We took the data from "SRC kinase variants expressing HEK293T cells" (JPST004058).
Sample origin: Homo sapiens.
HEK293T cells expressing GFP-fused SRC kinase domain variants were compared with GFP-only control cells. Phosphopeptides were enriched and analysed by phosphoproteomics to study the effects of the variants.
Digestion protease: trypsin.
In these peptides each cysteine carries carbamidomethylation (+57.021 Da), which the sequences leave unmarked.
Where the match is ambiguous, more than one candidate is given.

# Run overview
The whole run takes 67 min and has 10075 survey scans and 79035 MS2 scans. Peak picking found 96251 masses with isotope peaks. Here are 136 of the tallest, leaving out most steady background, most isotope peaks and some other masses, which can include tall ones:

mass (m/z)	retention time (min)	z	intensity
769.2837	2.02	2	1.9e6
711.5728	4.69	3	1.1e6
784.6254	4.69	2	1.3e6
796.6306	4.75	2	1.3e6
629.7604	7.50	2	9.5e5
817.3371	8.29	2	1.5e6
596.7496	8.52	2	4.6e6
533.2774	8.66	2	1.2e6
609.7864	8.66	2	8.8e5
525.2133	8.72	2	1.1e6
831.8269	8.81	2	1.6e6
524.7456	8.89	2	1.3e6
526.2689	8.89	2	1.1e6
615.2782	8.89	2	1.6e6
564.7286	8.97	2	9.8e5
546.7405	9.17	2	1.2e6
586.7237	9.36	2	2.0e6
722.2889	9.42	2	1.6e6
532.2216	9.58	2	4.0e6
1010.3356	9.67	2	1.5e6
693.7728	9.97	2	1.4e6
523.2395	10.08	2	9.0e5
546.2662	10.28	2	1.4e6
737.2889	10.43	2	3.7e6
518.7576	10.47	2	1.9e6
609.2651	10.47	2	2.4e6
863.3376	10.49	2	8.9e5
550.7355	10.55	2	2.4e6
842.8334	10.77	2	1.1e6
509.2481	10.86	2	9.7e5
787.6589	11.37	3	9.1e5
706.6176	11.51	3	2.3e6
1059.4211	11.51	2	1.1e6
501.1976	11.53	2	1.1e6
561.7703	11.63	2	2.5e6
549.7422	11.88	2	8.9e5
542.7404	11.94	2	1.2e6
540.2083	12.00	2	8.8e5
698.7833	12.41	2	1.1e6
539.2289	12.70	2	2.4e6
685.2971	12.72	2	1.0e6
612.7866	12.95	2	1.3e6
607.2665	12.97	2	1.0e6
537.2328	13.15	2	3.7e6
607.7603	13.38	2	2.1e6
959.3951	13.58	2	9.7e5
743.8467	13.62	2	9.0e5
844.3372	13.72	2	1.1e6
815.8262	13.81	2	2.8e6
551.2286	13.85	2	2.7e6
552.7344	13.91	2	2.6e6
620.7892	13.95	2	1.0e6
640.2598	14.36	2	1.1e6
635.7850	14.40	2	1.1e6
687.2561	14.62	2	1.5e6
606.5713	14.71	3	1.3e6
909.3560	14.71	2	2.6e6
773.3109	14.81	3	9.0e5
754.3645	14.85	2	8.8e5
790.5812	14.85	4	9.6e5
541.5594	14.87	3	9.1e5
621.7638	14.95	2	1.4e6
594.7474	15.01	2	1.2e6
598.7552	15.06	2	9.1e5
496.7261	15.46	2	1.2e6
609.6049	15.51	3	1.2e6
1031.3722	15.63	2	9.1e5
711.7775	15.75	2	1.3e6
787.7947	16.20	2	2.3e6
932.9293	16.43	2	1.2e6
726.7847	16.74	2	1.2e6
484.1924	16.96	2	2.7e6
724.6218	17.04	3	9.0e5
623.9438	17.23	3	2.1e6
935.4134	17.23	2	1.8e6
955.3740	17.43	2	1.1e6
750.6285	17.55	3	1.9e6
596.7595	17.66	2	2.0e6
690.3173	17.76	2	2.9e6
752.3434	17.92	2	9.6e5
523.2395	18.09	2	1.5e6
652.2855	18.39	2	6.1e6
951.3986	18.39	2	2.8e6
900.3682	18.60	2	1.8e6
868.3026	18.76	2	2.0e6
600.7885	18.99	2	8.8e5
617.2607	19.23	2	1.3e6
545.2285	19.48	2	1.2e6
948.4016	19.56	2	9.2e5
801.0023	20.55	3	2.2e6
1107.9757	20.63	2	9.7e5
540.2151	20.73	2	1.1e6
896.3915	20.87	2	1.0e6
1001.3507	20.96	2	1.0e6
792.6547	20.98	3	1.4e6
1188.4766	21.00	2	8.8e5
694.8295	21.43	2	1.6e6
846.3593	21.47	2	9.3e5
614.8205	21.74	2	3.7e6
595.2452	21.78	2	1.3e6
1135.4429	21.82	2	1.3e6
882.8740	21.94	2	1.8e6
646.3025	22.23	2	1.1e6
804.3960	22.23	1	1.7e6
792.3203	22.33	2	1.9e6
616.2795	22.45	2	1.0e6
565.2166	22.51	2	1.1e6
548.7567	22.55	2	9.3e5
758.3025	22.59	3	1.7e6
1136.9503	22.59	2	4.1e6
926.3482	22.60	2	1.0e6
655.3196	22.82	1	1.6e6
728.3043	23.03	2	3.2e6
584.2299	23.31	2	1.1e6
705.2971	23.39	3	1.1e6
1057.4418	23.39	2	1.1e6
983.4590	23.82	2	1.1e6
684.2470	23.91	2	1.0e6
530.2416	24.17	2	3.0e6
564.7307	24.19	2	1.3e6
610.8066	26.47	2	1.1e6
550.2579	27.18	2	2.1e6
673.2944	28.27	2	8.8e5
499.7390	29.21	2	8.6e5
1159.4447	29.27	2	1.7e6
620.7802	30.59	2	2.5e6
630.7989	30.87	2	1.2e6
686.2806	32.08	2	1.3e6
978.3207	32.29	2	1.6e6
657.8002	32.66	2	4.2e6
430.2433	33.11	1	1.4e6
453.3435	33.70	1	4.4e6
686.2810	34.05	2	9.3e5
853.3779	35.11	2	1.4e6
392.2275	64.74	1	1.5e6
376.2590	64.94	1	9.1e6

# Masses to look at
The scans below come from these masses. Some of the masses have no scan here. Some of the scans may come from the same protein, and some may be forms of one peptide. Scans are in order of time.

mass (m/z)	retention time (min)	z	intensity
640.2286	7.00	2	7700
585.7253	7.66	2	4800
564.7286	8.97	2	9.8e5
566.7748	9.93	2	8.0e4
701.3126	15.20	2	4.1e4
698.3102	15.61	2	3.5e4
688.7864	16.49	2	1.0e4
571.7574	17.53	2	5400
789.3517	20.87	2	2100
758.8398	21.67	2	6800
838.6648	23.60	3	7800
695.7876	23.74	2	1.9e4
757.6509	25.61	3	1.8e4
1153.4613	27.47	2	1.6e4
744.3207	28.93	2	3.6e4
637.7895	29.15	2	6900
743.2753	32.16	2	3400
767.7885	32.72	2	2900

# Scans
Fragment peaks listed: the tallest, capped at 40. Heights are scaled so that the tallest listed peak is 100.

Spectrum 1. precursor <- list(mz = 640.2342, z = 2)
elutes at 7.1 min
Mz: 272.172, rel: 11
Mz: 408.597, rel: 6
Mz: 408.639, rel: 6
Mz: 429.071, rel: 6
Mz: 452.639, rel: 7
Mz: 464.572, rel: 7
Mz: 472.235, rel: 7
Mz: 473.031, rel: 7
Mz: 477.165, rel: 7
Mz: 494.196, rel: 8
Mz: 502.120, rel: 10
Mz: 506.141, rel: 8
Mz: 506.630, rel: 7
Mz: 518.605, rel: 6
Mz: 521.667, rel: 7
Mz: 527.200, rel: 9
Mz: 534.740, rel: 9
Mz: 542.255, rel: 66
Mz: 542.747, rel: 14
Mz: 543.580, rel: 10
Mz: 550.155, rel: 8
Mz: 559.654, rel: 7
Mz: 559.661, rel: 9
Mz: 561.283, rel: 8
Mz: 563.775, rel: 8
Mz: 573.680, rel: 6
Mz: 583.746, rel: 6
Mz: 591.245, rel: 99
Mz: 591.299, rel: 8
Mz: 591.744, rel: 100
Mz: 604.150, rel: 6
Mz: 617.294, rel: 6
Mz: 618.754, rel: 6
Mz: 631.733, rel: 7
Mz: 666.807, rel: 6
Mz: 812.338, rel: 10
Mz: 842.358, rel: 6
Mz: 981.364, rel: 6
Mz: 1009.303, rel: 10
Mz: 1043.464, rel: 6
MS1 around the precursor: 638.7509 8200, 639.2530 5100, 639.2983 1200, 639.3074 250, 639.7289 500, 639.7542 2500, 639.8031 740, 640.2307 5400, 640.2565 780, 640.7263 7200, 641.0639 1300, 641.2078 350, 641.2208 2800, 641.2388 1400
Annotated peaks: 272.172 = y2 +PR; 617.294 = y5 +SEE; 527.200 = y9-98(2+); 591.245 = p-98(2+); 631.733 = p-17(2+); 591.744 = p-98(2+) 13C
Peptide candidates:
  KEAS[+79.9663]S[+79.9663]SEEPR	0.75
  KEAS[+79.9663]SS[+79.9663]EEPR	0.10
  other	0.15
Positional isomers that this scan does not fully resolve.

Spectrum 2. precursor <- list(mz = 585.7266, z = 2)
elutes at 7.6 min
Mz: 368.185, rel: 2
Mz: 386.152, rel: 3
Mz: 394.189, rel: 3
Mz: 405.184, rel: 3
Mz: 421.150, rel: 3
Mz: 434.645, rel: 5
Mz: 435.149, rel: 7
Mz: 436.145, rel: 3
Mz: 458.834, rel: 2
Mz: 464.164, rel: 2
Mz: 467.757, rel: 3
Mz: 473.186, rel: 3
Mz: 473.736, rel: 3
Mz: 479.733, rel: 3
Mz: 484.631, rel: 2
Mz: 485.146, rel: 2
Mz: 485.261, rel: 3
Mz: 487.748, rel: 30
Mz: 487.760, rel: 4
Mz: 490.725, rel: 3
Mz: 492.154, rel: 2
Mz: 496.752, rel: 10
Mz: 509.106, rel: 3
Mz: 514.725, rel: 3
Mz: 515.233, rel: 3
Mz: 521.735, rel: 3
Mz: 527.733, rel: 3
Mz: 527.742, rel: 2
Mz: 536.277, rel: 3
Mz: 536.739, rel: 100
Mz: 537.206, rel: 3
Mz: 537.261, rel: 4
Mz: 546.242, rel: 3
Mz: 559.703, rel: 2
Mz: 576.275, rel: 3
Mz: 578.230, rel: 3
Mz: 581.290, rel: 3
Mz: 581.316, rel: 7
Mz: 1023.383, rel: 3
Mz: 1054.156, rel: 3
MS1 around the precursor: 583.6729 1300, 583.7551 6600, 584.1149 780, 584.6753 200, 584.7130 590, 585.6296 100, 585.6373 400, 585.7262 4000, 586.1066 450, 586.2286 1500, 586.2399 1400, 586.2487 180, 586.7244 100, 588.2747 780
Annotated peaks: no assignments
Peptide candidates: unassigned

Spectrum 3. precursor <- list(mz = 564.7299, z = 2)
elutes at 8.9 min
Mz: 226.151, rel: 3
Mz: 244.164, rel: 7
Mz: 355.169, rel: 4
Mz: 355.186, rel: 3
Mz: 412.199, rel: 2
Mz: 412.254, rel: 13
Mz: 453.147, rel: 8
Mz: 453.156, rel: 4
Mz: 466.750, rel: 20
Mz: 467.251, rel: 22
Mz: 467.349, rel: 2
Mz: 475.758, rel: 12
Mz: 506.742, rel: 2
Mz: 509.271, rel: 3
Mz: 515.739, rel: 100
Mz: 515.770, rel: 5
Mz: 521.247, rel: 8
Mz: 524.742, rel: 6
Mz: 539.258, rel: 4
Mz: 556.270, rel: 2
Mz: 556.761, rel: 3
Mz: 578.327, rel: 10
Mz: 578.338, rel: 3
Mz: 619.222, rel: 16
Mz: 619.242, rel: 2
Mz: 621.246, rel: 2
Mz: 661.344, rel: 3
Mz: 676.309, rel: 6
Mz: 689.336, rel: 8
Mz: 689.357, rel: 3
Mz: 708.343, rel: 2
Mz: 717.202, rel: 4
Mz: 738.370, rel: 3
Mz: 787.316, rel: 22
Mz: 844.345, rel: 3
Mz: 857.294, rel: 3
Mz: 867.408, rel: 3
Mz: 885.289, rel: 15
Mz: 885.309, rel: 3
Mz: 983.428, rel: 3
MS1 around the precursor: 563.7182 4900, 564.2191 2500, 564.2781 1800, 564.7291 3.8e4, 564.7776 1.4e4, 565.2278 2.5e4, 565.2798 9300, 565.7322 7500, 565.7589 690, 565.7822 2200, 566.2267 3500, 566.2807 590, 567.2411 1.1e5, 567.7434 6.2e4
Annotated peaks: no assignments
Peptide candidates: unknown

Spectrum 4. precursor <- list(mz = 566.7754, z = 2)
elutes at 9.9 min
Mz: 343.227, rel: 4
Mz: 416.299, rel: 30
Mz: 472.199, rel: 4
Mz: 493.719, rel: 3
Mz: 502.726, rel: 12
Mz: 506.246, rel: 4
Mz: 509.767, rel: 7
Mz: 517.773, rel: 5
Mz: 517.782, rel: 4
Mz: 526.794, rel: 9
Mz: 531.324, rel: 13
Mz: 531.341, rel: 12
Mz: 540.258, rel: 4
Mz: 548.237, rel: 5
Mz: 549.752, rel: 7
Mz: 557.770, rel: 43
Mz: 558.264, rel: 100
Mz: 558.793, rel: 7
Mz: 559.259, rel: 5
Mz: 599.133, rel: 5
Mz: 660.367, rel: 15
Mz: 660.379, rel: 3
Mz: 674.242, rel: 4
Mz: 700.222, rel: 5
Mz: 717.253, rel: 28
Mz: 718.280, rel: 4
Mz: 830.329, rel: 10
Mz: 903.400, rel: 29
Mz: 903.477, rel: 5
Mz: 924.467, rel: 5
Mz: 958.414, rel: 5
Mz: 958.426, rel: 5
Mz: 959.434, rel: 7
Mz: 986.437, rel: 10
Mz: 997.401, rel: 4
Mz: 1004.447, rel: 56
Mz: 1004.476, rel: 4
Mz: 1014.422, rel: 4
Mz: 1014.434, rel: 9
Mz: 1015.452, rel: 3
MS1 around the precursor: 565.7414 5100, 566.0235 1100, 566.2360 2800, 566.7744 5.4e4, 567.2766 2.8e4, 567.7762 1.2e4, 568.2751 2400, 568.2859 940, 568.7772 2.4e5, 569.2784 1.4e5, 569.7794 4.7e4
Annotated peaks: 416.299 = y3 +LKR; 531.324 = y4 +D; 660.367 = y5 +E; 903.400 = y6 +Y[+79.9663]; 1004.447 = y7 +T; 502.726 = y7(2+); 717.253 = b5; 830.329 = b6 +L; 958.426 = b7 +K; 986.437 = y7-18; 493.719 = y7-18(2+); 700.222 = b5-17; 517.782 = p-98(2+); 557.770 = p-18(2+); 558.264 = p-17(2+)
Peptide candidates:
  KTY[+79.9663]EDLKR	0.99

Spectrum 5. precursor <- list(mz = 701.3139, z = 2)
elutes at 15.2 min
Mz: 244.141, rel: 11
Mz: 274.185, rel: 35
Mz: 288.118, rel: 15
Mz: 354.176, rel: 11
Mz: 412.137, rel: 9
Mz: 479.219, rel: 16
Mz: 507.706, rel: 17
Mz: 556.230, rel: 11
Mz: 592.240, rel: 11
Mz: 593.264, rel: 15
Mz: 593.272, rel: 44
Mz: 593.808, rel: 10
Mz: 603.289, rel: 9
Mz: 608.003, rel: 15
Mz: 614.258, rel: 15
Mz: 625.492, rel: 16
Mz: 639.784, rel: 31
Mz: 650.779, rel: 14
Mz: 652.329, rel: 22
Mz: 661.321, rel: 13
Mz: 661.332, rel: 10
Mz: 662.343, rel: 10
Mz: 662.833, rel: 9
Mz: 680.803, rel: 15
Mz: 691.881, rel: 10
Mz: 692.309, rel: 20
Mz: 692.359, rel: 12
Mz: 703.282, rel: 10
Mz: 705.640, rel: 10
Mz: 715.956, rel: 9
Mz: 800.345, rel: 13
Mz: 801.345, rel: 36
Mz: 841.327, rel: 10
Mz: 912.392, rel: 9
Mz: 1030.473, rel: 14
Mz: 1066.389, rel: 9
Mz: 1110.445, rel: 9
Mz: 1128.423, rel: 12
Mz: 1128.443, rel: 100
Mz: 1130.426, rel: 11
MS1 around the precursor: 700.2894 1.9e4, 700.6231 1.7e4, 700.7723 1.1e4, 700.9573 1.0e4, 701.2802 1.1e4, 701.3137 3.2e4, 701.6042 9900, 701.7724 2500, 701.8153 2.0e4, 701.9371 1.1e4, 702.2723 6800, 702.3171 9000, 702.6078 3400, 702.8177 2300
Annotated peaks: 274.185 = y2 +VR; 703.282 = y5 +Y[+79.9663]AD; 800.345 = y6 +P; 593.272 = y10(2+); 650.779 = y11(2+) +D; 288.118 = b3 +TDA; 1128.443 = b10; 614.258 = b11(2+) +V; 1110.445 = b10-18; 652.329 = p-98(2+); 692.309 = p-18(2+); 244.141 = int SR
Peptide candidates:
  TDAASRPY[+79.9663]ADVR	0.98

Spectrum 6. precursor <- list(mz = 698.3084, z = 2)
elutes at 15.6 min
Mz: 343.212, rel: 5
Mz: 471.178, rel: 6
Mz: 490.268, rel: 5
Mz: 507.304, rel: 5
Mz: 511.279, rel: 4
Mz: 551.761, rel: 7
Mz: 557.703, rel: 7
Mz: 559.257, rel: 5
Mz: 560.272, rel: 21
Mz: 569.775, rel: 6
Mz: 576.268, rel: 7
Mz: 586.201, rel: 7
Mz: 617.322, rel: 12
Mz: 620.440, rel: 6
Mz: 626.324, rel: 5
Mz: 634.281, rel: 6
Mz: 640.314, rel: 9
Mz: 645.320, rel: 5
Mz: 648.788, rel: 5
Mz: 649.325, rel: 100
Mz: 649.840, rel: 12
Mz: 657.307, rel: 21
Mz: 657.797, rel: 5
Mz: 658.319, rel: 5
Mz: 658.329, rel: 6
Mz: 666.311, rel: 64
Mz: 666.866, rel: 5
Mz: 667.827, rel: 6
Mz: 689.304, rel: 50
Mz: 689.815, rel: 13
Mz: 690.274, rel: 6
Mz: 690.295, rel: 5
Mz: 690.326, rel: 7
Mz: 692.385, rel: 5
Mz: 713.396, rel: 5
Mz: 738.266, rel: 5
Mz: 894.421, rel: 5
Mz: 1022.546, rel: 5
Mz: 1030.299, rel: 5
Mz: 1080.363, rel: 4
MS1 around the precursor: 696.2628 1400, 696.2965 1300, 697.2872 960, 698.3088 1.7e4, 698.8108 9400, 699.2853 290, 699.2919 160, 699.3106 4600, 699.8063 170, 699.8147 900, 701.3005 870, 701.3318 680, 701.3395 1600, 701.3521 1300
Annotated peaks: 343.212 = y3 +PAR; 666.311 = y5 +RS[+79.9663]; 894.421 = y7 +DL; 560.272 = y9(2+) +PQ; 511.279 = y9-98(2+); 551.761 = y9-17(2+); 649.325 = p-98(2+); 689.304 = p-18(2+)
Peptide candidates:
  EM[+15.9949]PQDLRS[+79.9663]PAR	0.80
  EM[+15.9949]PQLDRS[+79.9663]PAR	0.10
The order of two neighbouring residues is in doubt.

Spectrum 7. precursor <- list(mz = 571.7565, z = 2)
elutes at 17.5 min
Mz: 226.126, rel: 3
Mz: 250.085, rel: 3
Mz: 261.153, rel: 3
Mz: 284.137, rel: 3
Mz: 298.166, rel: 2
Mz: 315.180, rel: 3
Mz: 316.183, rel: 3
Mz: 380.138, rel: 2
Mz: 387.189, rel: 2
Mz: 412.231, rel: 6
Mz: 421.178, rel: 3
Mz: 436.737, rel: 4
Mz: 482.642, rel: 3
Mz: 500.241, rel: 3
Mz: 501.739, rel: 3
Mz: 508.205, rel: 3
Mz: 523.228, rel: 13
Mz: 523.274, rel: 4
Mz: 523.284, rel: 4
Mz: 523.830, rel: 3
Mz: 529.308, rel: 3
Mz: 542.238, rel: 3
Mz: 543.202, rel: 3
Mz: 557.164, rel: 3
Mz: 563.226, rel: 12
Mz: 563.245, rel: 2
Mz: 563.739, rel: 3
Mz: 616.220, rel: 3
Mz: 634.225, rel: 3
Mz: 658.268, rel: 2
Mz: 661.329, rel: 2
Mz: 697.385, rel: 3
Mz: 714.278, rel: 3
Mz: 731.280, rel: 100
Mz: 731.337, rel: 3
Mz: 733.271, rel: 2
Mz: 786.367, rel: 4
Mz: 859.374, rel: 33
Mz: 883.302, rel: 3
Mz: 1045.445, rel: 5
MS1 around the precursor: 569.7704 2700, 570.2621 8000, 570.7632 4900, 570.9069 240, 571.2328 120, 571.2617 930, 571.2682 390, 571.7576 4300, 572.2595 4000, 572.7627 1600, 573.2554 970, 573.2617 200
Annotated peaks: 634.225 = y4; 731.280 = y5 +P; 859.374 = y6 +K; 1045.445 = y7 +W; 523.228 = y7(2+); 284.137 = b2 +PW; 412.231 = b3 +K; 616.220 = y4-18; 421.178 = y6-18(2+); 563.245 = p-17(2+); 315.180 = int WK; 557.164 = int PSY[+79.9663]E
Peptide candidates:
  PWKPSY[+79.9663]ER	0.90

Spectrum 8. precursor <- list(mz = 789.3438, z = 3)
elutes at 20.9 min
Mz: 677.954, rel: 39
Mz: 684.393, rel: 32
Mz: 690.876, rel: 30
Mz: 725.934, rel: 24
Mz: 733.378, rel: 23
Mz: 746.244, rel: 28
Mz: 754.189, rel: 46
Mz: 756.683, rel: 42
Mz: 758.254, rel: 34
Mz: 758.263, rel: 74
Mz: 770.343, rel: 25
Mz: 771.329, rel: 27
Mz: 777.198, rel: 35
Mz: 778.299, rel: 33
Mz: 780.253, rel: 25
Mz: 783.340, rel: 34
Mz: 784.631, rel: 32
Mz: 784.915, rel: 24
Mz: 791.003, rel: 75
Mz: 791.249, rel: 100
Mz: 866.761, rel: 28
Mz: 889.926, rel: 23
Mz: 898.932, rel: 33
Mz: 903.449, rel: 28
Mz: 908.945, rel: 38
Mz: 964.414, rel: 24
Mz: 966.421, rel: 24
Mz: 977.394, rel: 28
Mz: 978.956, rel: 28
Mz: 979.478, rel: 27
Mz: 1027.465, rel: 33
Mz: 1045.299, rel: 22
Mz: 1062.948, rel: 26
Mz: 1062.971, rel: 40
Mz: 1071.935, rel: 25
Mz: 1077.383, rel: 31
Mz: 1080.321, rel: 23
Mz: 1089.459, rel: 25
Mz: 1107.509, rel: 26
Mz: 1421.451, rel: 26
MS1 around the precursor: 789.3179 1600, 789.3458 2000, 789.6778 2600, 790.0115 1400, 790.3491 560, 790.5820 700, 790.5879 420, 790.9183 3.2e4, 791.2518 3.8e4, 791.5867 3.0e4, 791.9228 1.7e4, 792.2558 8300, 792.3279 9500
Annotated peaks: 903.449 = y9; 770.343 = y14(2+); 1062.948 = y20(2+); 756.683 = p-98(3+); 783.340 = p-18(3+)
Peptide candidates:
  GPSAAGEQEPDKES[+79.9663]GASVDEVAR	0.35
  GPSAAGEQEPDKESGAS[+79.9663]VDEVAR	0.25
  CEECGSAFRAFSTLT[+79.9663]EHKR	0.05
  other	0.35

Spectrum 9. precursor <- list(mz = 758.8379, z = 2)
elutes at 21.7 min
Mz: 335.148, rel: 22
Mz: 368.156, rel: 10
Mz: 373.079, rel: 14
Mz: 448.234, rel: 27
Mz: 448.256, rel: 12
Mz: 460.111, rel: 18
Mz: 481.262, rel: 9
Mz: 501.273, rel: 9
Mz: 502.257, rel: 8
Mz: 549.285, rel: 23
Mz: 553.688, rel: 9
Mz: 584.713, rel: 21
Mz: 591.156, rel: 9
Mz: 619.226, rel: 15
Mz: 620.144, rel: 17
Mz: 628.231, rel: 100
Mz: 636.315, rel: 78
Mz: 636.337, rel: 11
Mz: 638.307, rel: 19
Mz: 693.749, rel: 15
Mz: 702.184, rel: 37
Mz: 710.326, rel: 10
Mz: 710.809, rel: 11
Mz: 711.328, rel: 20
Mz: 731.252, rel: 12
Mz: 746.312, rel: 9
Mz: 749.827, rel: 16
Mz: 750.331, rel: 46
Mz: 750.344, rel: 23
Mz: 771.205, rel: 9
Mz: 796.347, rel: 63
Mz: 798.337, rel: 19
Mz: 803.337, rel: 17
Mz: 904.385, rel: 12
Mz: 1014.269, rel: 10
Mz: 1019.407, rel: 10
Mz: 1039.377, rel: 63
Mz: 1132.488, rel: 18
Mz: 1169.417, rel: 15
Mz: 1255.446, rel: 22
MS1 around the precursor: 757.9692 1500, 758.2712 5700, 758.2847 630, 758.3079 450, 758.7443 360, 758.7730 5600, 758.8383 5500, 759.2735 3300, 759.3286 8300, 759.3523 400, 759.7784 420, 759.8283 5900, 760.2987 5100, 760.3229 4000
Annotated peaks: 746.312 = y5; 803.337 = y6 +G; 904.385 = y7 +T; 1019.407 = y8 +D; 1132.488 = y9 +I; 368.156 = b3-17; 749.827 = p-18(2+); 750.331 = p-17(2+)
Peptide candidates:
  QQQIDTGENLY[+79.9663]K	0.90

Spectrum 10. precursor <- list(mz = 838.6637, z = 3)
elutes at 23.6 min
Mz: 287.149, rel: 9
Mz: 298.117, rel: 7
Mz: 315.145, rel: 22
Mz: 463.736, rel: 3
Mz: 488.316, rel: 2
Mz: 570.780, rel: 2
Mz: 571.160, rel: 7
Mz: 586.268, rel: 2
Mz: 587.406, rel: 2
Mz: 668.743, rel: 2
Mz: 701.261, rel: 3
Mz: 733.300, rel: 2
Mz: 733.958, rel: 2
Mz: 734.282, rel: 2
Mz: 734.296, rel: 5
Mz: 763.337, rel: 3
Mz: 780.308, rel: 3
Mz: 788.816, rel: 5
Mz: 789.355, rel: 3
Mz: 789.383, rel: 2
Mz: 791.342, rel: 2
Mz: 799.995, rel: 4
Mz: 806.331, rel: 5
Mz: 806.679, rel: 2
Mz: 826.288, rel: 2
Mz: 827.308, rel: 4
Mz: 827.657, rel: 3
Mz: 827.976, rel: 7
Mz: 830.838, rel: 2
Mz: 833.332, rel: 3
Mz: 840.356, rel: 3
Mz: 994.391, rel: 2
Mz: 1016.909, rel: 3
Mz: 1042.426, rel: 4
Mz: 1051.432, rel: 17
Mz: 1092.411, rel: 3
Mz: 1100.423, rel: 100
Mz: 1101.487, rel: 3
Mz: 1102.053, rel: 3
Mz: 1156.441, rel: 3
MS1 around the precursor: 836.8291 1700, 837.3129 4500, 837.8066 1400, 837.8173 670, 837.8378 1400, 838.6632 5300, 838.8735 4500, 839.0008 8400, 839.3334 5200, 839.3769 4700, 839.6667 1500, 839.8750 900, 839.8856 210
Annotated peaks: 488.316 = y4; 994.391 = y16(2+); 1100.423 = y18(2+) +PD; 315.145 = b2 +WQ; 1051.432 = y18-98(2+); 298.117 = b2-17; 287.149 = a2; 701.261 = int PDTEEE
Peptide candidates:
  WQPDTEEEY[+79.9663]EDSS[+79.9663]GNVVNKK	0.20
  WQPDTEEEY[+79.9663]EDS[+79.9663]SGNVVNKK	0.20
  WQPDTEEEYEDS[+79.9663]S[+79.9663]GNVVNKK	0.05
  WQPDT[+79.9663]EEEY[+79.9663]EDSSGNVVNKK	0.05
  other	0.50
Positional isomers that this scan does not fully resolve.

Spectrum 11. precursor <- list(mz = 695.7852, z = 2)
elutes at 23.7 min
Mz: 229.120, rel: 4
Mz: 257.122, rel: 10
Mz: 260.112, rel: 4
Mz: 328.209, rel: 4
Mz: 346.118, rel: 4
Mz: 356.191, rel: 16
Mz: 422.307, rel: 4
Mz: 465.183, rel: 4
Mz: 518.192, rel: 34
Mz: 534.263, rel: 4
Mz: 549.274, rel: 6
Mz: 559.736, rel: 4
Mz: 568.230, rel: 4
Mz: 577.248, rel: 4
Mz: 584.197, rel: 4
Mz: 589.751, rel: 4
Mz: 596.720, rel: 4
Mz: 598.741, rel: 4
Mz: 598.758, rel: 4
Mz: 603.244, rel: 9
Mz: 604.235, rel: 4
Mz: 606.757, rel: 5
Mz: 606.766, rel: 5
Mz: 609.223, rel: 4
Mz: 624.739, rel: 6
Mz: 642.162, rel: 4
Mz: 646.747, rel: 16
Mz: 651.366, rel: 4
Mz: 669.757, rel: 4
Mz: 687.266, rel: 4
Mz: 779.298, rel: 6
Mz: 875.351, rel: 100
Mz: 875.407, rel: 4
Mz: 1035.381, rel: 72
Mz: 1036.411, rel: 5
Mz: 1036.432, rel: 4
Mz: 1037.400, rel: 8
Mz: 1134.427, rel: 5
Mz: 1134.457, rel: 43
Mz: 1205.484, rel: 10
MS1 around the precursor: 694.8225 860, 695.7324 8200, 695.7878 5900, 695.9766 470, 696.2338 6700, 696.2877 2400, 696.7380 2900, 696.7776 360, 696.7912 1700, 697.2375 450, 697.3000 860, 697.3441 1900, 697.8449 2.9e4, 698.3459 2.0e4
Annotated peaks: 875.351 = y6; 1035.381 = y7 +C; 518.192 = y7(2+); 1134.457 = y8 +V; 1205.484 = y9 +A; 603.244 = y9(2+); 257.122 = b3 +NAA; 356.191 = b4 +V; 687.266 = p-17(2+)
Peptide candidates:
  NAAVCPY[+79.9663]CSLR	0.90

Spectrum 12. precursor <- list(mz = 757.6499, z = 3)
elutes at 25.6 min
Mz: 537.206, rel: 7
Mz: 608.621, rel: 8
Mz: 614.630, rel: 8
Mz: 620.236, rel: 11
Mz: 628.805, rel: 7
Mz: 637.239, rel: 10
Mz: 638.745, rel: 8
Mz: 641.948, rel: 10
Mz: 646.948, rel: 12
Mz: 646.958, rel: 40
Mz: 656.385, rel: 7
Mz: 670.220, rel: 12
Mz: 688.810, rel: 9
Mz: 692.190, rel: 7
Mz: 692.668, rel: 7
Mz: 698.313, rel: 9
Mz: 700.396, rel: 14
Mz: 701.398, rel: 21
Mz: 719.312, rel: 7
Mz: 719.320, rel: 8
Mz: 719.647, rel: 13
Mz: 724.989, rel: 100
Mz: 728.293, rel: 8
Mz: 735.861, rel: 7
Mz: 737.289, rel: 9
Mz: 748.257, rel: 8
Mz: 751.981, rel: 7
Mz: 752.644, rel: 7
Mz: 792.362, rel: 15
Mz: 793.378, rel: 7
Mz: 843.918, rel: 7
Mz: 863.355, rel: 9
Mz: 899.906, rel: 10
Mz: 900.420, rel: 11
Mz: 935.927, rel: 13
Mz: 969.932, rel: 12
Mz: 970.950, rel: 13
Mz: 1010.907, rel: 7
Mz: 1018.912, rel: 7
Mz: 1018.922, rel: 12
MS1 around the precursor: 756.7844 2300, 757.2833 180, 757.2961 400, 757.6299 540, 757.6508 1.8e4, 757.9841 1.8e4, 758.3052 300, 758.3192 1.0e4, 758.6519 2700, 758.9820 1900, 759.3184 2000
Annotated peaks: 700.396 = y6; 698.313 = y12(2+); 792.362 = y14(2+) +ST; 899.906 = y16(2+) +SQ; 1018.922 = y18(2+) +S[+79.9663]A; 638.745 = b11(2+); 969.932 = y18-98(2+); 670.220 = b6-18; 737.289 = b14-98(2+); 724.989 = p-98(3+); 751.981 = p-17(3+)
Peptide candidates:
  SFS[+79.9663]ASQSTDREGAS[+79.9663]PVTEVR	0.65
  SFSAS[+79.9663]QSTDREGAS[+79.9663]PVTEVR	0.20
  other	0.15
Positional isomers that this scan does not fully resolve.

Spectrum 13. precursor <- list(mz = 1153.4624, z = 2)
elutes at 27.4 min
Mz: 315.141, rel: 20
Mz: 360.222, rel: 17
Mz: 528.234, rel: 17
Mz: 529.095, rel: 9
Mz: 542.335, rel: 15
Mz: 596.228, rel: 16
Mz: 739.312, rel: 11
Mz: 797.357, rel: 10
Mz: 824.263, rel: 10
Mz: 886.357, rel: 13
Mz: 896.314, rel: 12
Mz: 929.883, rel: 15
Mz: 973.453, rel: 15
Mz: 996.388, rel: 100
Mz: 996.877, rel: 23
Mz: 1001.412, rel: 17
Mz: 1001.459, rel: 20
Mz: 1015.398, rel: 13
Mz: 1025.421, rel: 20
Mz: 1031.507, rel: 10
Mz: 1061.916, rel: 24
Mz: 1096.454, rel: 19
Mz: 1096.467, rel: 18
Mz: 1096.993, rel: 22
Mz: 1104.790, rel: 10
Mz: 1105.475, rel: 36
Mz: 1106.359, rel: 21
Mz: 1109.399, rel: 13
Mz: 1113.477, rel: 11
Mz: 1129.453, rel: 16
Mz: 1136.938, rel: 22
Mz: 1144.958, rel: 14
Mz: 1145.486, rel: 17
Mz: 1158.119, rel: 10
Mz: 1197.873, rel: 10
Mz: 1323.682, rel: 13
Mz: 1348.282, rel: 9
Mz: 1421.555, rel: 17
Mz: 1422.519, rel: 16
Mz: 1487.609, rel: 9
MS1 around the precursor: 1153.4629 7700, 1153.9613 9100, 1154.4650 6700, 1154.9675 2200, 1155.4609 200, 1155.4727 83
Annotated peaks: 360.222 = y3 +VNK; 797.357 = y7; 996.388 = y17(2+); 315.141 = b2 +WQ; 886.357 = b7; 1015.398 = b8 +E; 1422.519 = b11 +YED; 739.312 = b6-18; 1144.958 = p-17(2+)
Peptide candidates:
  WQPDTEEEYEDSS[+79.9663]GNVVNK	0.75
  WQPDTEEEY[+79.9663]EDSSGNVVNK	0.10
  WQPDTEEEYEDS[+79.9663]SGNVVNK	0.05
Positional isomers that this scan does not fully resolve.

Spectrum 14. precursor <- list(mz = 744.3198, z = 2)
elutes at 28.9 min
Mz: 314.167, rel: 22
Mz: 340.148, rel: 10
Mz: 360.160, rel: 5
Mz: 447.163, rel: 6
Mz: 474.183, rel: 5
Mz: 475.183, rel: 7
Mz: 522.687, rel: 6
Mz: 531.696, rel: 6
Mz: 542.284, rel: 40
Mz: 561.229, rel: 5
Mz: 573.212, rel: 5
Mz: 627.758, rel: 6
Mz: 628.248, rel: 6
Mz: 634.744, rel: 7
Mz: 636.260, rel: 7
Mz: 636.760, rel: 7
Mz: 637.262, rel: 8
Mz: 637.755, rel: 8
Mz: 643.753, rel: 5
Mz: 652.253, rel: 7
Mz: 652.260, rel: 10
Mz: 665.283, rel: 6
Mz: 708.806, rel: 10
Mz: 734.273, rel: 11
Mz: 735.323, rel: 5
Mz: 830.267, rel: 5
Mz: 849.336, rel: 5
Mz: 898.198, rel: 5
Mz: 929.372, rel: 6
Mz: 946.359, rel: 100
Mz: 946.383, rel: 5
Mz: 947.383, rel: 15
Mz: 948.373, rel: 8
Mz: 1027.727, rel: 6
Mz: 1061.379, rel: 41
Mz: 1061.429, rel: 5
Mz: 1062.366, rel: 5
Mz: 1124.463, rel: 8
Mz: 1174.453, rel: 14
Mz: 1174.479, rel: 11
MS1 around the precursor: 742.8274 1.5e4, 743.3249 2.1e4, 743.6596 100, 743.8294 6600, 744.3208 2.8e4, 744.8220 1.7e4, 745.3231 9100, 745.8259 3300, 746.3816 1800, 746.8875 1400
Annotated peaks: 734.273 = y5; 946.359 = y7 +PD; 1061.379 = y8 +D; 1174.479 = y9 +L; 652.260 = y10(2+) +E; 708.806 = y11(2+) +L; 314.167 = b3 +ALE; 542.284 = b5 +LD; 522.687 = y8-17(2+); 643.753 = y10-17(2+); 735.323 = p-18(2+)
Peptide candidates:
  ALELDPDNETY[+79.9663]K	0.98

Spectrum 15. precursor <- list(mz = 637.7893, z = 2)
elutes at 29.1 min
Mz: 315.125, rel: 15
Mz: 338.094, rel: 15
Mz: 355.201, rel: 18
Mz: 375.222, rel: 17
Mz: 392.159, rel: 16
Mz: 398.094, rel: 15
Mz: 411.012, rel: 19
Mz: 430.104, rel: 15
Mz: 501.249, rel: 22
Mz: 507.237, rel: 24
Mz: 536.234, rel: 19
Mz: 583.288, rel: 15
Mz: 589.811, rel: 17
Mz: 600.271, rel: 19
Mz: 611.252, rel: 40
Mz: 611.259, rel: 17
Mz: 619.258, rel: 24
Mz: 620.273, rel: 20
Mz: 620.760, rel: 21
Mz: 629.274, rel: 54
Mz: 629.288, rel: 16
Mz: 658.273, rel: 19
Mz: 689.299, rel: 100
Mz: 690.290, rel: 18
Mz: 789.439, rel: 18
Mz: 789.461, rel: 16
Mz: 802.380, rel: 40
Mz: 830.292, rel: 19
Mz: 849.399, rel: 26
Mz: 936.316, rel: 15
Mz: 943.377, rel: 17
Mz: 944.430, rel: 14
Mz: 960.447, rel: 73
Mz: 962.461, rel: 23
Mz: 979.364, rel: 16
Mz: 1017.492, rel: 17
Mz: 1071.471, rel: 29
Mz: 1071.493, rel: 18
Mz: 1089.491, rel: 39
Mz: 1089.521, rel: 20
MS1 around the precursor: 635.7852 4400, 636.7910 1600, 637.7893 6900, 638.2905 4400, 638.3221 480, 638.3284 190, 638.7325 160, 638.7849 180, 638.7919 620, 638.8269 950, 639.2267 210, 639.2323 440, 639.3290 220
Annotated peaks: 375.222 = y3 +DLK; 689.299 = y5 +AY[+79.9663]; 802.380 = y6 +L; 960.447 = y8 +GT; 1089.491 = y9 +E; 315.125 = b3 +GQE; 1071.471 = y9-18; 536.234 = y9-18(2+); 600.271 = y10-18(2+); 629.274 = p-17(2+); 430.104 = int AY[+79.9663]D
Peptide candidates:
  GQEGTLAY[+79.9663]DLK	0.99

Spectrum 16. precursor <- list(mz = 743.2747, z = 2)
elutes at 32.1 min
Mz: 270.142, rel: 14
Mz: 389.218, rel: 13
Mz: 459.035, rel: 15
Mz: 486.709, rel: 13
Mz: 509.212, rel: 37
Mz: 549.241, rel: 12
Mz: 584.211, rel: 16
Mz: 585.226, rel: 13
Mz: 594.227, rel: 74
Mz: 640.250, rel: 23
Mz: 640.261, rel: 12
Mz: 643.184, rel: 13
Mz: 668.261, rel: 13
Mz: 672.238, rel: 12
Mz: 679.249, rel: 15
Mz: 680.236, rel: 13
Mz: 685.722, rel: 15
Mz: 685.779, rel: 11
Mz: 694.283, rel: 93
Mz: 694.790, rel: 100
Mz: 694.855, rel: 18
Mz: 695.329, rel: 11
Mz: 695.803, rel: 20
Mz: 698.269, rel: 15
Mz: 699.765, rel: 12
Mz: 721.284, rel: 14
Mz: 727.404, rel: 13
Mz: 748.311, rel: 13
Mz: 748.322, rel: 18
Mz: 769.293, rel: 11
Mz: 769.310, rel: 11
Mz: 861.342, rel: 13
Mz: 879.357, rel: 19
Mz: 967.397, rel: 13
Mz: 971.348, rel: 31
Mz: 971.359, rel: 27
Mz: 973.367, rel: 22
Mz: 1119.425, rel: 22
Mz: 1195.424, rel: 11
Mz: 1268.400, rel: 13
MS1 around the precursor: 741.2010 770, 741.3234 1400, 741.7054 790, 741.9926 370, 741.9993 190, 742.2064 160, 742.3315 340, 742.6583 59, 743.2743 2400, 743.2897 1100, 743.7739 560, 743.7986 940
Annotated peaks: 509.212 = y4; 640.250 = y5 +M; 769.293 = y6 +E; 971.359 = y8 +SD; 699.765 = y11(2+) +LS[+79.9663]F; 1268.400 = y10-17; 594.227 = y10-98(2+); 270.142 = b3-98; 584.211 = b5-18; 748.311 = b7-98; 879.357 = b8-98; 694.283 = p-98(2+); 694.790 = p-98(2+) 13C
Peptide candidates:
  SLS[+79.9663]FSDEMSSCR	0.90

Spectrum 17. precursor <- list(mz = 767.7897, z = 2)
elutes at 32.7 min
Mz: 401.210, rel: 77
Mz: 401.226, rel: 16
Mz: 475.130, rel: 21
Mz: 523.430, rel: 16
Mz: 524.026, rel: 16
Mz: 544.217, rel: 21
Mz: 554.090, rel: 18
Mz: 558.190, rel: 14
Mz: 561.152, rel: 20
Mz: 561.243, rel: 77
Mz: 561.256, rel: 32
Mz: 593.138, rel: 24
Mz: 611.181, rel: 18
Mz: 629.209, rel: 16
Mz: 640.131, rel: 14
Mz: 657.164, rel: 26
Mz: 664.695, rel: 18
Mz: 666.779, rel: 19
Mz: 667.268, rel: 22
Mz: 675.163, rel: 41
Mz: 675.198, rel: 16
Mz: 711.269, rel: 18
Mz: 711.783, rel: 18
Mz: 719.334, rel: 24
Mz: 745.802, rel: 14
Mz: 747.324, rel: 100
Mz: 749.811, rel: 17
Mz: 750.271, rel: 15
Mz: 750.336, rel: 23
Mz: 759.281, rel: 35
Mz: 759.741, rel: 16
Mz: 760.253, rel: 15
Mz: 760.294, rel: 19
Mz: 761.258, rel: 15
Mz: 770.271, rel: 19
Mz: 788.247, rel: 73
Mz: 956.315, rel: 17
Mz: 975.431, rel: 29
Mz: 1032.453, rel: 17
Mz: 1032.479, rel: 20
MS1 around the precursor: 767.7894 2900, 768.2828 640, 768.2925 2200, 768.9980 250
Annotated peaks: 401.210 = y3 +PER; 561.243 = y4 +C; 747.324 = y5 +W; 975.431 = y7 +DI; 1032.453 = y8 +G; 675.163 = b6; 788.247 = b7 +I; 544.217 = y4-17; 956.315 = b8-18; 760.253 = a7
Peptide candidates:
  DSGY[+79.9663]GDIWCPER	0.80
  DS[+79.9663]GYGDIWCPER	0.20
Positional isomers that this scan does not fully resolve.

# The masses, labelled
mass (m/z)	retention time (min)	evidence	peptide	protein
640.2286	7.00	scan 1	KEAS[+79.9663]S[+79.9663]SEEPR (site uncertain)	NKTR
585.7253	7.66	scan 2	unknown	-
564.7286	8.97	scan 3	unknown	-
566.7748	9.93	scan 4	KTY[+79.9663]EDLKR	SF3A3
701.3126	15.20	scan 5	TDAASRPY[+79.9663]ADVR	NKTR
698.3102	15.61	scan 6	EM[+15.9949]PQDLRS[+79.9663]PAR (uncertain)	SGTA, if the peptide is right
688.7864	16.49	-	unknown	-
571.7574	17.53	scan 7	PWKPSY[+79.9663]ER	NKTR
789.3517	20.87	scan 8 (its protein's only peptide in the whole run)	GPSAAGEQEPDKES[+79.9663]GASVDEVAR (only a guess)	METAP2, if the peptide is right (rests on one peptide)
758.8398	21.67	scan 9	QQQIDTGENLY[+79.9663]K	ZNF267
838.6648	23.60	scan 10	WQPDTEEEY[+79.9663]EDSS[+79.9663]GNVVNKK (only a guess)	SF3A3, if the peptide is right
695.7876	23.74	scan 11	NAAVCPY[+79.9663]CSLR	ZBTB21
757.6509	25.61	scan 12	SFS[+79.9663]ASQSTDREGAS[+79.9663]PVTEVR (site uncertain)	ZBTB21
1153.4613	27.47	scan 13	WQPDTEEEYEDSS[+79.9663]GNVVNK (site uncertain)	SF3A3
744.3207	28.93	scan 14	ALELDPDNETY[+79.9663]K	SGTA
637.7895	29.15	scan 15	GQEGTLAY[+79.9663]DLK	GON4L
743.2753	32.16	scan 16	SLS[+79.9663]FSDEMSSCR	FAM53B
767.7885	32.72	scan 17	DSGY[+79.9663]GDIWCPER (site uncertain)	LMO7

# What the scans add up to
- Scans 1, 5 and 7: 3 peptides of NK-tumor recognition protein (NKTR, P30414). These scans cover residues 158-169, 240-249 and 625-632 of its 1462 residues.
- Scans 4 and 13: 2 peptides of Splicing factor 3A subunit 3 (SF3A3, Q12874). These scans cover residues 471-497 of its 501 residues. Scan 10 may belong here too.
- Scans 11 and 12: 2 peptides of Zinc finger and BTB domain-containing protein 21 (ZBTB21, Q9ULJ3). These scans cover residues 409-428 and 746-756 of its 1066 residues.